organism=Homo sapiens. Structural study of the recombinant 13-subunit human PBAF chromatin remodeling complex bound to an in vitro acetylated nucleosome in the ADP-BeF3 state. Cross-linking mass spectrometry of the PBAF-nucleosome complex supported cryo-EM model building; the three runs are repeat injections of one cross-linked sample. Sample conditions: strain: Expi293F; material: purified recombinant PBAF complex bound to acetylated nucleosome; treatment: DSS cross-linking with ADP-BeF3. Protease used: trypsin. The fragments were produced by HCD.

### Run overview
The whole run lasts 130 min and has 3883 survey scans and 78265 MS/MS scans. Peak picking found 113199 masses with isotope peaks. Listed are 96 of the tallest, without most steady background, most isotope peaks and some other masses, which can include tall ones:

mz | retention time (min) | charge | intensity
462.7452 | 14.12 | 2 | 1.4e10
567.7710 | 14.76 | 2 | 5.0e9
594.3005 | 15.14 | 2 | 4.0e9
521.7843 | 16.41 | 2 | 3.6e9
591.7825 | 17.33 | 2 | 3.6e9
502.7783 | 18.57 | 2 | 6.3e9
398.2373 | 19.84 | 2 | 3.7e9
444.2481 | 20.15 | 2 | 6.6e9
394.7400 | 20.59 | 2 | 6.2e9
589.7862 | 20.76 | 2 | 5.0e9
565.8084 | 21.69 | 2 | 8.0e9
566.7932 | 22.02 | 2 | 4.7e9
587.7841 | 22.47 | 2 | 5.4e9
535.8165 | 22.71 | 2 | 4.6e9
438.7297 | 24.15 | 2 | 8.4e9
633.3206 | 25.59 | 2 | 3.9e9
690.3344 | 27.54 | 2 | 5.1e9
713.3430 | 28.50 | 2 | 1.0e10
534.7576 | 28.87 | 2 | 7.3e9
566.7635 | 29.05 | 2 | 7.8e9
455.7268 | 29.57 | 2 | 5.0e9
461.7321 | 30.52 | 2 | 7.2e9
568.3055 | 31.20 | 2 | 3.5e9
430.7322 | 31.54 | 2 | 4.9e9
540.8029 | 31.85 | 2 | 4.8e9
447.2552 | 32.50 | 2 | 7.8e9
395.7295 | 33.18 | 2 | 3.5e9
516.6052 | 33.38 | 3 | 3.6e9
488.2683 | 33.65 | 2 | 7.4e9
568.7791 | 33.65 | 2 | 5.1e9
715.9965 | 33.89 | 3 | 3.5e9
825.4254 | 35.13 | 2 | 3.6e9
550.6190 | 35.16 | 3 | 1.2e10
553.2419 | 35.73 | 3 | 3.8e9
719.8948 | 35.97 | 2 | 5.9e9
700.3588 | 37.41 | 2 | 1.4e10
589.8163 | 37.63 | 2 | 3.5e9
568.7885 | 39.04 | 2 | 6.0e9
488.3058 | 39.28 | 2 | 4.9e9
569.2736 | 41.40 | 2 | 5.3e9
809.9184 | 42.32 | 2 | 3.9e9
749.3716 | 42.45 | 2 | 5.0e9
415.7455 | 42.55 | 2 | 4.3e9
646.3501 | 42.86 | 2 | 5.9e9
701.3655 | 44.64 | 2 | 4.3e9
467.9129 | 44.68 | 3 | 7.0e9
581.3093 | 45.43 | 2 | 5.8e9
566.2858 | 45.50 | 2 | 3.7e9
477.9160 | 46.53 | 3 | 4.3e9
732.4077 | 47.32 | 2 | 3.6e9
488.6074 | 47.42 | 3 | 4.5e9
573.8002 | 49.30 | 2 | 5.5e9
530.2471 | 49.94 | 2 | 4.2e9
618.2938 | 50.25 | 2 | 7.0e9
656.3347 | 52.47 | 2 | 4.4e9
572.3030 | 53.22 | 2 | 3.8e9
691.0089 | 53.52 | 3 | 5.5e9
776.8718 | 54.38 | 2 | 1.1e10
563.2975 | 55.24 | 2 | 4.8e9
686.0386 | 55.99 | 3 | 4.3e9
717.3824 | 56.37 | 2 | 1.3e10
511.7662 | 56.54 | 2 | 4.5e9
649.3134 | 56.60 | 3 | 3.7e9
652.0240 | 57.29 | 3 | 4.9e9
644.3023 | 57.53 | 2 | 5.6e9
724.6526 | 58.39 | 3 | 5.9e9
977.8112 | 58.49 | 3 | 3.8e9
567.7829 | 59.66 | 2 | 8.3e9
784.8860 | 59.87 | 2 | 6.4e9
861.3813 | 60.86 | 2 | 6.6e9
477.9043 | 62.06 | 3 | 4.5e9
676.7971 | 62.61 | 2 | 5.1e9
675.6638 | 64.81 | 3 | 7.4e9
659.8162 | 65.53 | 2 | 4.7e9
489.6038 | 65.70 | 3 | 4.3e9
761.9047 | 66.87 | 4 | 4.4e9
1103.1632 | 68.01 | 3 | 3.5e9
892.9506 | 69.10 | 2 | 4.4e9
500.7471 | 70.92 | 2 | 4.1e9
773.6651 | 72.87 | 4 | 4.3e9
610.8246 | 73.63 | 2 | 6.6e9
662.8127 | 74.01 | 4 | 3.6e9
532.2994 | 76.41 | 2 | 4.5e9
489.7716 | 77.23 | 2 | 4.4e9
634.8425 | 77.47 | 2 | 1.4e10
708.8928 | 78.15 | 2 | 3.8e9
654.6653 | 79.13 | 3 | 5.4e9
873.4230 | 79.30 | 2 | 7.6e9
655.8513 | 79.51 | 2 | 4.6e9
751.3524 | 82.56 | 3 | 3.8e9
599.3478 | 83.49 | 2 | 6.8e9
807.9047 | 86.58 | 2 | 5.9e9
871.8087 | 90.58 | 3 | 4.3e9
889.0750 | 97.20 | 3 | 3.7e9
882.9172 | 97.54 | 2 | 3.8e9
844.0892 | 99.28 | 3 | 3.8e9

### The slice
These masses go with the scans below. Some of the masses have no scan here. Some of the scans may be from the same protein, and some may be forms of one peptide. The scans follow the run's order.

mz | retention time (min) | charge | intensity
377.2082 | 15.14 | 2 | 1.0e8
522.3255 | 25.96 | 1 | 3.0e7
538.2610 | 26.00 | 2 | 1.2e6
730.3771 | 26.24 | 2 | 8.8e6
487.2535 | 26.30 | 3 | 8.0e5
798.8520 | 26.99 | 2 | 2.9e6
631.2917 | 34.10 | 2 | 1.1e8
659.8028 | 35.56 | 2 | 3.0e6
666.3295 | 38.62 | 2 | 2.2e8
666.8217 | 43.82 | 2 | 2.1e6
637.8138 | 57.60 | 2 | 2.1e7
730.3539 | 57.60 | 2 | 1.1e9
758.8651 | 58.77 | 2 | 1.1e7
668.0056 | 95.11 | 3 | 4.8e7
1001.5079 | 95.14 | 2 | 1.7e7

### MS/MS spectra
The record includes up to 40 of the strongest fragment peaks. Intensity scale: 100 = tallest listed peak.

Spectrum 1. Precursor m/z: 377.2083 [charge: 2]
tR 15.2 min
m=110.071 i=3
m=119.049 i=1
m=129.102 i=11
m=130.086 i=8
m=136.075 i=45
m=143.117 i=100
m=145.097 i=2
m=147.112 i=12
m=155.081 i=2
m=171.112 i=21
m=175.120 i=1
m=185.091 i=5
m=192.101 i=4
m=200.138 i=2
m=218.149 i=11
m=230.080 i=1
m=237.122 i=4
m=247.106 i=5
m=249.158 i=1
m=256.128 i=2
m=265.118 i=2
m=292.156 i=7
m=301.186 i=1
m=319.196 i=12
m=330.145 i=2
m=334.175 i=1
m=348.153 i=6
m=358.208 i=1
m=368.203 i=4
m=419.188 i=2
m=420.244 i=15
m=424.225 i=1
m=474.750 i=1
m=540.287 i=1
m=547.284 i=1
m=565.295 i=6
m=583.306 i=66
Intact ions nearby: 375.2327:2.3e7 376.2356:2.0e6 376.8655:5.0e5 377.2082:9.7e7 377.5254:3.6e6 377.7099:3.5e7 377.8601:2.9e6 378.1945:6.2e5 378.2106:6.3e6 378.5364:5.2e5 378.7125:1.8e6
Possible identities:
  GLYTTAK (high, 99%)
From: SAGA-associated factor 29 (SGF29, Q96ES7)
Peak labels: 147.112 -> y1, 218.149 -> y2, 319.196 -> y3, 420.244 -> y4, 583.306 -> y5, 292.156 -> y5++, 171.112 -> b2, 334.175 -> b3, 129.102 -> y1-H2O, 130.086 -> y1-NH3, 200.138 -> y2-H2O, 301.186 -> y3-H2O, 565.295 -> y5-H2O, 143.117 -> a2, 368.203 -> prec-H2O++, 237.122 -> internal YT-CO, 247.106 -> internal YT-H2O, 265.118 -> internal YT, 136.075 -> Y immonium

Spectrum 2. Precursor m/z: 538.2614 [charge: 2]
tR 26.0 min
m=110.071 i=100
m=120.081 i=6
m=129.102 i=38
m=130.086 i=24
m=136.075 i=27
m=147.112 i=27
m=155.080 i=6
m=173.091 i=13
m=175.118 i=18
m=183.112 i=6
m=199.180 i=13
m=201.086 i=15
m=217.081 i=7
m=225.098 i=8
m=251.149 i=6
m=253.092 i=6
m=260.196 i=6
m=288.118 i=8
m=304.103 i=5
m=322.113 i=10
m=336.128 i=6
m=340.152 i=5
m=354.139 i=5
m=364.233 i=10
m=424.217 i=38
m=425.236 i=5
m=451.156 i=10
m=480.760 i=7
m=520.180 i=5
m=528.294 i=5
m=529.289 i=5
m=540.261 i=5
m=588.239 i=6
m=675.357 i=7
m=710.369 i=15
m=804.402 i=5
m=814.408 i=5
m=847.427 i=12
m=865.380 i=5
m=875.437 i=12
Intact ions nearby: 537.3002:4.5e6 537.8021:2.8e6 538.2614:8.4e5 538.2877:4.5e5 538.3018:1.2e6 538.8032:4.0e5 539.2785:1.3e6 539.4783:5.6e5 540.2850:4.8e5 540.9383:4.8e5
Possible identities:
  AEAEC(cam)NILR (fairly high, 85%)
From: SAGA-associated factor 29 (SGF29, Q96ES7)
Peak labels: 175.118 -> y1, 675.357 -> y5, 804.402 -> y6, 875.437 -> y7, 201.086 -> b2, 173.091 -> a2

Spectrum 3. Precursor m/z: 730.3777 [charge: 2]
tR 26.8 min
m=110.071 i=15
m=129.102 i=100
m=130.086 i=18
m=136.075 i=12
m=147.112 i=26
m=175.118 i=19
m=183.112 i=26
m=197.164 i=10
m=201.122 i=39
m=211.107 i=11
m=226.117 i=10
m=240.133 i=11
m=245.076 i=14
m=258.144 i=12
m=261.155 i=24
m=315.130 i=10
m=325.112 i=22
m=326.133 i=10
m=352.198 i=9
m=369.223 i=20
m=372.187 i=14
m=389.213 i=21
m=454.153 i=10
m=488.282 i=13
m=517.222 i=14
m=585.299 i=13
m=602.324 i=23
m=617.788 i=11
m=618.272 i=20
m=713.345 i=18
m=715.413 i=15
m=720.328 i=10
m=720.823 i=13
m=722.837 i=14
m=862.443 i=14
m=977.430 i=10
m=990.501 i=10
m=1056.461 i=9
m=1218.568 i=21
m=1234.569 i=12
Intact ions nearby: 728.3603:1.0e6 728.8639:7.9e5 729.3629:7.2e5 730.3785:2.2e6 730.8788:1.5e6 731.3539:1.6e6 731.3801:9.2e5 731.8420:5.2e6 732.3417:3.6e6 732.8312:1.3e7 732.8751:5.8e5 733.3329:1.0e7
Possible identities:
  KIAGLYNDSEPPR (fairly high, 90%)
From: SAGA-associated factor 29 (SGF29, Q96ES7)
Peak labels: 175.118 -> y1, 369.223 -> y3, 585.299 -> y5, 977.430 -> y8, 1218.568 -> y11, 352.198 -> y3-NH3, 136.075 -> Y immonium

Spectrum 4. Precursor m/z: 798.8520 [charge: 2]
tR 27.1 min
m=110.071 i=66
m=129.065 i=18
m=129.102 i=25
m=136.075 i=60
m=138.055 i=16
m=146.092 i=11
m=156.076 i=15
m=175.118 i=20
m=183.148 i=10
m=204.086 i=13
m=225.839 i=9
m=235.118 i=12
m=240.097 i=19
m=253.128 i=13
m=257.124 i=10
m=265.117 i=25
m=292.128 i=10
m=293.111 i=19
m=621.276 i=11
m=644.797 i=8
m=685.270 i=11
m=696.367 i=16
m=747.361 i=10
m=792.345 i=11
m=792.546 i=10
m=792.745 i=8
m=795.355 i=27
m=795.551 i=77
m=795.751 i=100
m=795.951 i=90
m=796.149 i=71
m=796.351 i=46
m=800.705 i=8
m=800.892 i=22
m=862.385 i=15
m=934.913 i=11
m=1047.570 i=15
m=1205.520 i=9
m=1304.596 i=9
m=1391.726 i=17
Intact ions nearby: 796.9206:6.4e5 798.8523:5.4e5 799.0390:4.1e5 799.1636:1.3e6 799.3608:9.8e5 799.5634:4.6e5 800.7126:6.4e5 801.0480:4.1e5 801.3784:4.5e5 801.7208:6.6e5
Possible identities:
  YEVDDIDEEGKER (fairly high, 90%)
From: SAGA-associated factor 29 (SGF29, Q96ES7)
Peak labels: 175.118 -> y1, 747.361 -> y6, 862.385 -> y7, 1205.520 -> y10, 1304.596 -> y11, 293.111 -> b2, 265.117 -> a2, 136.075 -> Y immonium

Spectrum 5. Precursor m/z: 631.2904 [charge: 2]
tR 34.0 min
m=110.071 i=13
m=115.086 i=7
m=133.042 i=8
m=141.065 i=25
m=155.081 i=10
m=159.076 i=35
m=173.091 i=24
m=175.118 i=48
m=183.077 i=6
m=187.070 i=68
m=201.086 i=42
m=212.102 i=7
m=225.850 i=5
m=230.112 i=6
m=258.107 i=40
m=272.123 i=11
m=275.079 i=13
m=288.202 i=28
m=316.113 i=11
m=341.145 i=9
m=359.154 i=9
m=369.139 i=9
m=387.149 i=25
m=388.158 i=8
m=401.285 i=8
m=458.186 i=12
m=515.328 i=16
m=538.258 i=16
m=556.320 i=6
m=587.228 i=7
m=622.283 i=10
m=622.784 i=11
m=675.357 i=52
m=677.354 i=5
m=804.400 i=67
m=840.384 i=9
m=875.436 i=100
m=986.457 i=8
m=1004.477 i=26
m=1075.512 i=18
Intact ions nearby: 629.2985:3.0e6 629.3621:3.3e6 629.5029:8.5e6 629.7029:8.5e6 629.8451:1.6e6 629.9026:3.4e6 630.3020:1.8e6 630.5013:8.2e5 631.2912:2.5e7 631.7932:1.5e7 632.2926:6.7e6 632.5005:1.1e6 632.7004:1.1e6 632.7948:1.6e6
Relative to scan 2, the neutral mass is about 186.06 Da heavier. Recurring here: scan 2's y1, y5, y6 and y7. Moved by the same mass: scan 2's b2 to 387.149 (b4 here).
Possible identities:
  ADAEAEC(cam)NILR (high, 99%)
From: SAGA-associated factor 29 (SGF29, Q96ES7)
Peak labels: 175.118 -> y1, 288.202 -> y2, 401.285 -> y3, 515.328 -> y4, 675.357 -> y5, 804.400 -> y6, 875.436 -> y7, 1004.477 -> y8, 1075.512 -> y9, 538.258 -> y9++, 187.070 -> b2, 258.107 -> b3, 387.149 -> b4, 458.186 -> b5, 587.228 -> b6, 369.139 -> b4-H2O, 159.076 -> a2, 230.112 -> a3, 359.154 -> a4, 622.283 -> prec-H2O++, 622.784 -> prec-NH3++, 173.091 -> internal AE-CO, 183.077 -> internal AE-H2O, 201.086 -> internal AE, 272.123 -> internal AEA, 275.079 -> internal C(cam)N, 316.113 -> internal DAE, 133.042 -> C(cam) immonium

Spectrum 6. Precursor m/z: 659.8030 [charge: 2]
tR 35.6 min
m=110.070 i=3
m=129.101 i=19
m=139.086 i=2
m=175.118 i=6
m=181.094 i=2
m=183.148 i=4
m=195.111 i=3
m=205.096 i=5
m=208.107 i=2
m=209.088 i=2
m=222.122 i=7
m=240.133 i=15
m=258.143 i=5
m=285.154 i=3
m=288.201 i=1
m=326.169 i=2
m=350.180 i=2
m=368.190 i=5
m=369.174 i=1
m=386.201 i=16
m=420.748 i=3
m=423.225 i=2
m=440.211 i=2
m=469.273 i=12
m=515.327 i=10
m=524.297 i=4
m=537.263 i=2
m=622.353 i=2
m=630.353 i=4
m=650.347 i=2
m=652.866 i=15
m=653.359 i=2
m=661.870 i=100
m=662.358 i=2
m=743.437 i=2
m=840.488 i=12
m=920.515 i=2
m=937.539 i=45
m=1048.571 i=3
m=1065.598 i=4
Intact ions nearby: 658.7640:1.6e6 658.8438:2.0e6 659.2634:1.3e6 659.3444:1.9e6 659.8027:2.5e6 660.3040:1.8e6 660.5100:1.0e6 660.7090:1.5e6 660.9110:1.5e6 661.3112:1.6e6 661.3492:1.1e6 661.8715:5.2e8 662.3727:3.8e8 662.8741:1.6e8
Possible identities:
  (cam)-ADAEAEC(cam)NILR (very low, 35%)
From: SAGA-associated factor 29 (SGF29, Q96ES7), if the peptide is right
Peak labels: 175.118 -> y1, 288.201 -> y2, 515.327 -> y4

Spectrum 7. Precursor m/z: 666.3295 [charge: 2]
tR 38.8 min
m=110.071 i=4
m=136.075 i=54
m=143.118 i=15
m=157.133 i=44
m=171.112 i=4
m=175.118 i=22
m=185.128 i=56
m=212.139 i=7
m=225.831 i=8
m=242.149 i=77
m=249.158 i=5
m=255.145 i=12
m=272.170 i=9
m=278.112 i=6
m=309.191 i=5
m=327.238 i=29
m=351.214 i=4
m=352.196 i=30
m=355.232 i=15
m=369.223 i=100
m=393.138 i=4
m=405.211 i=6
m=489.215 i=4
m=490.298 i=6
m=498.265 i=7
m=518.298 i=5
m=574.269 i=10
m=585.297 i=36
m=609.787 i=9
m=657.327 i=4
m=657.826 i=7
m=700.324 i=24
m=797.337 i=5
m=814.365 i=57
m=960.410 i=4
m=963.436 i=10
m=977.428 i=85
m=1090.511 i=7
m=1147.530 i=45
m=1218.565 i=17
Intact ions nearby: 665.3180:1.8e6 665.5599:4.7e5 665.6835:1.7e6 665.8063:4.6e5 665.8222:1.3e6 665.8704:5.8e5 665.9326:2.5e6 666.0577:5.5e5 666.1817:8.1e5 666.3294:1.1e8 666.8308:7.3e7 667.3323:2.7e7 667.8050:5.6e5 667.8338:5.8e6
Against scan 3, this peptide measures about 128.10 Da lighter. Recurring here: scan 3's y1, y3, y5, y8 and y11.
Possible identities:
  IAGLYNDSEPPR (high, 99%)
From: SAGA-associated factor 29 (SGF29, Q96ES7)
Peak labels: 175.118 -> y1, 272.170 -> y2, 369.223 -> y3, 498.265 -> y4, 585.297 -> y5, 700.324 -> y6, 814.365 -> y7, 977.428 -> y8, 489.215 -> y8++, 1090.511 -> y9, 1147.530 -> y10, 574.269 -> y10++, 1218.565 -> y11, 609.787 -> y11++, 185.128 -> b2, 242.149 -> b3, 355.232 -> b4, 518.298 -> b5, 963.436 -> b9, 255.145 -> y2-NH3, 351.214 -> y3-H2O, 352.196 -> y3-NH3, 797.337 -> y7-NH3, 960.410 -> y8-NH3, 157.133 -> a2, 327.238 -> a4, 490.298 -> a5, 657.327 -> prec-H2O++, 143.118 -> internal GL-CO, 171.112 -> internal GL, 278.112 -> internal YN, 393.138 -> internal YND, 405.211 -> internal AGLY, 136.075 -> Y immonium

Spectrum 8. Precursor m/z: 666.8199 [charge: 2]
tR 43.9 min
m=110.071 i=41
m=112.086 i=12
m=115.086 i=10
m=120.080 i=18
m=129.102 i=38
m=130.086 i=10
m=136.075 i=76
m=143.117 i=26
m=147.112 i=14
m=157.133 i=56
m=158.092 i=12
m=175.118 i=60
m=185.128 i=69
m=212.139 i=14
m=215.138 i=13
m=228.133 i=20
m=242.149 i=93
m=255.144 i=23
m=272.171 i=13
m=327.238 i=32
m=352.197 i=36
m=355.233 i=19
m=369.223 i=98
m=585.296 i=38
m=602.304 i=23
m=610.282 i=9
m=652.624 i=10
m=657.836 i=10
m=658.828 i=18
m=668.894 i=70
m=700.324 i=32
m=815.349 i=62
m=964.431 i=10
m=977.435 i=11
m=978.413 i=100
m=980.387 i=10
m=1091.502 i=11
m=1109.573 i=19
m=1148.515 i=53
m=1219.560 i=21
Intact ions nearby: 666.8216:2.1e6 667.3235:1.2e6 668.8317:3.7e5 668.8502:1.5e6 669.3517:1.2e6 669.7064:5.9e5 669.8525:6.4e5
Compared with scan 7, the neutral mass is about 0.98 Da heavier. Shared peaks include that scan's b2, b3, b4, y1, y2, y3, y5 and y6. Moved by the same mass: scan 7's b9 to 964.431, y7 to 815.349, y8 to 978.413, y9 to 1091.502, y10 to 1148.515.
Possible identities:
  IAGLYN(deam)DSEPPR (high, 99%)
From: SAGA-associated factor 29 (SGF29, Q96ES7)
Peak labels: 175.118 -> y1, 272.171 -> y2, 369.223 -> y3, 585.296 -> y5, 700.324 -> y6, 815.349 -> y7, 978.413 -> y8, 1091.502 -> y9, 1148.515 -> y10, 1219.560 -> y11, 610.282 -> y11++, 185.128 -> b2, 242.149 -> b3, 355.233 -> b4, 964.431 -> b9, 158.092 -> y1-NH3, 255.144 -> y2-NH3, 352.197 -> y3-NH3, 157.133 -> a2, 327.238 -> a4, 112.086 -> R-NH3 immonium, 136.075 -> Y immonium

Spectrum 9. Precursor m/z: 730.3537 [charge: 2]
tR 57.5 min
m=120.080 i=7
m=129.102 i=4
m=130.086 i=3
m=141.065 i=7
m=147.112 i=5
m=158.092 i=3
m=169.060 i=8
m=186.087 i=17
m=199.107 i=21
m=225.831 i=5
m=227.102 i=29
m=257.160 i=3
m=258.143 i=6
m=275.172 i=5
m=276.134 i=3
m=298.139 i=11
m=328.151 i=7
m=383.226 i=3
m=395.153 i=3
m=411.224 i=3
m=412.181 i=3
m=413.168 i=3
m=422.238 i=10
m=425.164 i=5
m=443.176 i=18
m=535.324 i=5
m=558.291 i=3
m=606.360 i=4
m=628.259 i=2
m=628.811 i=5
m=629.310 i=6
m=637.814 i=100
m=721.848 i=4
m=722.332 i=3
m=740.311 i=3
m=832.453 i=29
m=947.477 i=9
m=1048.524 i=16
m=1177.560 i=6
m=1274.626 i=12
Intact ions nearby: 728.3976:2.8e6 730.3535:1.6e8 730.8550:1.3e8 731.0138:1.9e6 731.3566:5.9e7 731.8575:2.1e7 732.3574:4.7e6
Possible identities:
  ANPETDPEALFQK (high, 99%)
From: SAGA-associated factor 29 (SGF29, Q96ES7)
Peak labels: 147.112 -> y1, 275.172 -> y2, 422.238 -> y3, 535.324 -> y4, 606.360 -> y5, 832.453 -> y7, 947.477 -> y8, 1048.524 -> y9, 1177.560 -> y10, 1274.626 -> y11, 637.814 -> y11++, 186.087 -> b2, 412.181 -> b4, 628.259 -> b6, 129.102 -> y1-H2O, 130.086 -> y1-NH3, 257.160 -> y2-H2O, 258.143 -> y2-NH3, 628.811 -> y11-H2O++, 629.310 -> y11-NH3++, 169.060 -> b2-NH3, 395.153 -> b4-NH3, 158.092 -> a2, 721.848 -> prec-NH3++, 199.107 -> internal PE-CO, 227.102 -> internal PE, 276.134 -> internal FQ, 298.139 -> internal PEA, 328.151 -> internal PET, 411.224 -> internal PEAL, 413.168 -> internal DPEA, 443.176 -> internal PETD, 558.291 -> internal PEALF, 120.080 -> F immonium

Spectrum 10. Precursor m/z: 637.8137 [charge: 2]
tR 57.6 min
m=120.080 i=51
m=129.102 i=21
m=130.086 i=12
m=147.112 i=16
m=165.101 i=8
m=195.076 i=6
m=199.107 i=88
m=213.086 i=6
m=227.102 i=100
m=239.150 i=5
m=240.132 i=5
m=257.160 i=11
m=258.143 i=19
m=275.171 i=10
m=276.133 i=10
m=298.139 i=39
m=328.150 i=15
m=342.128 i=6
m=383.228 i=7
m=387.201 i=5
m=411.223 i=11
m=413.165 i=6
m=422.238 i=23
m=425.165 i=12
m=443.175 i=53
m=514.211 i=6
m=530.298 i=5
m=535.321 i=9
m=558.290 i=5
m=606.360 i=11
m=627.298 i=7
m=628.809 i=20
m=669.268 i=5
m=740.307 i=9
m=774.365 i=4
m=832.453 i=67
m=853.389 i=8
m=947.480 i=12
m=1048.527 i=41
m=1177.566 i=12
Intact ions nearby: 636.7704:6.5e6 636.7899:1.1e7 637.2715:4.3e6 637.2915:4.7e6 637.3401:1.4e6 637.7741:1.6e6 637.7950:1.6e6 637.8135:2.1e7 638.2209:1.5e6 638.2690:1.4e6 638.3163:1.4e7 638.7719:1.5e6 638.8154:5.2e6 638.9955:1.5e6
Against scan 9, the neutral mass is about 185.08 Da lighter. The two peak together, so the shorter may have broken off the longer in the ion source. Recurring here: scan 9's y2, y3, y4, y5, y7, y8, y9 and y10. Shifted by that mass: scan 9's b4 to 227.102 (b2 here), b6 to 443.175 (b4 here).
Possible identities:
  PETDPEALFQK (high, 99%)
From: SAGA-associated factor 29 (SGF29, Q96ES7)
Peak labels: 147.112 -> y1, 275.171 -> y2, 422.238 -> y3, 535.321 -> y4, 606.360 -> y5, 832.453 -> y7, 947.480 -> y8, 1048.527 -> y9, 1177.566 -> y10, 227.102 -> b2, 328.150 -> b3, 443.175 -> b4, 669.268 -> b6, 740.307 -> b7, 853.389 -> b8, 129.102 -> y1-H2O, 130.086 -> y1-NH3, 257.160 -> y2-H2O, 258.143 -> y2-NH3, 425.165 -> b4-H2O, 199.107 -> a2, 628.809 -> prec-H2O++, 213.086 -> internal DP, 276.133 -> internal FQ, 298.139 -> internal PEA, 342.128 -> internal DPE, 411.223 -> internal PEAL, 413.165 -> internal DPEA, 558.290 -> internal PEALF, 120.080 -> F immonium

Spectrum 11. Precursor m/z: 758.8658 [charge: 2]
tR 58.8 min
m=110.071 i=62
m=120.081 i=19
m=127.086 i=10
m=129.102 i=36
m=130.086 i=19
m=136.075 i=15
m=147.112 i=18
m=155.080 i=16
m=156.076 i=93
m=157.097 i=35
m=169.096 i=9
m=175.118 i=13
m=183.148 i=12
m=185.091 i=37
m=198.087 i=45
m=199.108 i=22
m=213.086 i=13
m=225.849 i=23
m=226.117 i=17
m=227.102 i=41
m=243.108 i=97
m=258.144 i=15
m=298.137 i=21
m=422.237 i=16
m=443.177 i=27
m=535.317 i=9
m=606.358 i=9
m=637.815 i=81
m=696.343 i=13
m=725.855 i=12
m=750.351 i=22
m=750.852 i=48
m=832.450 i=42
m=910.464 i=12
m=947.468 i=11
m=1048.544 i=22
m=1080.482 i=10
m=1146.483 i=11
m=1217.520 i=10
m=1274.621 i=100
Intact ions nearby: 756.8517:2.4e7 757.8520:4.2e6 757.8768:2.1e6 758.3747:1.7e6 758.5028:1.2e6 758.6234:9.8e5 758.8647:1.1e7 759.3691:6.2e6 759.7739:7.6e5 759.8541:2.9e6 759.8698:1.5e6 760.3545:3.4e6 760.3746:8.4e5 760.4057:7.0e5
Against scan 9, the neutral mass is about 57.02 Da heavier. The peaks in common include scan 9's y1, y3, y4, y5, y7, y8, y11 and y11++. Shifted by that mass: scan 9's b2 to 243.108.
Possible identities:
  (cam)-ANPETDPEALFQK (medium, 70%)
From: SAGA-associated factor 29 (SGF29, Q96ES7), if the peptide is right
Peak labels: 147.112 -> y1, 422.237 -> y3, 535.317 -> y4, 606.358 -> y5, 832.450 -> y7, 947.468 -> y8, 1274.621 -> y11, 637.815 -> y11++, 243.108 -> b2, 129.102 -> y1-H2O, 130.086 -> y1-NH3, 258.144 -> y2-NH3, 750.351 -> prec-NH3++, 185.091 -> internal DP-CO, 199.108 -> internal PE-CO, 213.086 -> internal DP, 227.102 -> internal PE, 298.137 -> internal PEA, 443.177 -> internal PETD, 120.081 -> F immonium

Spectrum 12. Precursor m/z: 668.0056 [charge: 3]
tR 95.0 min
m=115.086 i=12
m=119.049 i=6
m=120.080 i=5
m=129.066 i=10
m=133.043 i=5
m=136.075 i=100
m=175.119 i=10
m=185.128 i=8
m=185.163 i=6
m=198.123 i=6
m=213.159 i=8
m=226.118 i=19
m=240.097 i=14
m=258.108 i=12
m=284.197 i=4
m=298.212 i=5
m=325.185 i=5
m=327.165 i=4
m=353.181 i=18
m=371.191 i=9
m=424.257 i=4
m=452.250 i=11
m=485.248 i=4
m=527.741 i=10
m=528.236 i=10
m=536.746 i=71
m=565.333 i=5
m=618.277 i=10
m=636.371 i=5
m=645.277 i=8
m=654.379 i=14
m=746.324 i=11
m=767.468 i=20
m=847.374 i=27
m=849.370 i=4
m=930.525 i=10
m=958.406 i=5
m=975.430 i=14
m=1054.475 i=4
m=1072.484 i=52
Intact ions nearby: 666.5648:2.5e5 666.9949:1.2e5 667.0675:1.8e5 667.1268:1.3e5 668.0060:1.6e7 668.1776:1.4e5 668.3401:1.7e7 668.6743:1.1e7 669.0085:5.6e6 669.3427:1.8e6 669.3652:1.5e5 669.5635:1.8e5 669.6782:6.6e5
Possible identities:
  EQLVLALYPQTTC(cam)FYR (high, 99%)
From: SAGA-associated factor 29 (SGF29, Q96ES7)
Peak labels: 175.119 -> y1, 485.248 -> y3, 645.277 -> y4, 746.324 -> y5, 847.374 -> y6, 975.430 -> y7, 1072.484 -> y8, 536.746 -> y8++, 618.277 -> y9++, 258.108 -> b2, 371.191 -> b3, 654.379 -> b6, 767.468 -> b7, 930.525 -> b8, 958.406 -> y7-NH3, 1054.475 -> y8-H2O, 527.741 -> y8-H2O++, 528.236 -> y8-NH3++, 240.097 -> b2-H2O, 353.181 -> b3-H2O, 452.250 -> b4-H2O, 565.333 -> b5-H2O, 636.371 -> b6-H2O, 185.128 -> internal LA, 185.163 -> internal LV-CO, 198.123 -> internal PQ-CO, 213.159 -> internal LV, 226.118 -> internal PQ, 284.197 -> internal VLA, 298.212 -> internal LAL, 327.165 -> internal PQT, 120.080 -> F immonium, 133.043 -> C(cam) immonium, 136.075 -> Y immonium

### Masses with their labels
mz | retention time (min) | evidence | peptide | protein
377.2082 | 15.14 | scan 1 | GLYTTAK | SGF29
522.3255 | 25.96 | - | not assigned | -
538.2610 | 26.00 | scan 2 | AEAEC(cam)NILR | SGF29
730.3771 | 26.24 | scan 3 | KIAGLYNDSEPPR | SGF29
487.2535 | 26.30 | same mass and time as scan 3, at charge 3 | KIAGLYNDSEPPR | SGF29
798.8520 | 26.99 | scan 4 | YEVDDIDEEGKER | SGF29
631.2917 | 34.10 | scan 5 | ADAEAEC(cam)NILR | SGF29
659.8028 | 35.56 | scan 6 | (cam)-ADAEAEC(cam)NILR (only a guess) | SGF29, if the peptide is right
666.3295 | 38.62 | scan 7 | IAGLYNDSEPPR | SGF29
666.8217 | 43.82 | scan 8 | IAGLYN(deam)DSEPPR | SGF29
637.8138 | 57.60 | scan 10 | PETDPEALFQK | SGF29
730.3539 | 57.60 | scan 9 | ANPETDPEALFQK | SGF29
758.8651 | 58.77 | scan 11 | (cam)-ANPETDPEALFQK (uncertain) | SGF29, if the peptide is right
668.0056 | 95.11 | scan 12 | EQLVLALYPQTTC(cam)FYR | SGF29
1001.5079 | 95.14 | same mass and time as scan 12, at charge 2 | EQLVLALYPQTTC(cam)FYR | SGF29

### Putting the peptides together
- Scans 1, 2, 3, 4, 5, 7, 8, 9, 10 and 12: 9 peptides of SAGA-associated factor 29 (SGF29, Q96ES7). These scans cover residues 61-78, 99-111, 190-202 and 218-246 of its 293 residues. Scans 6 and 11 may belong here too.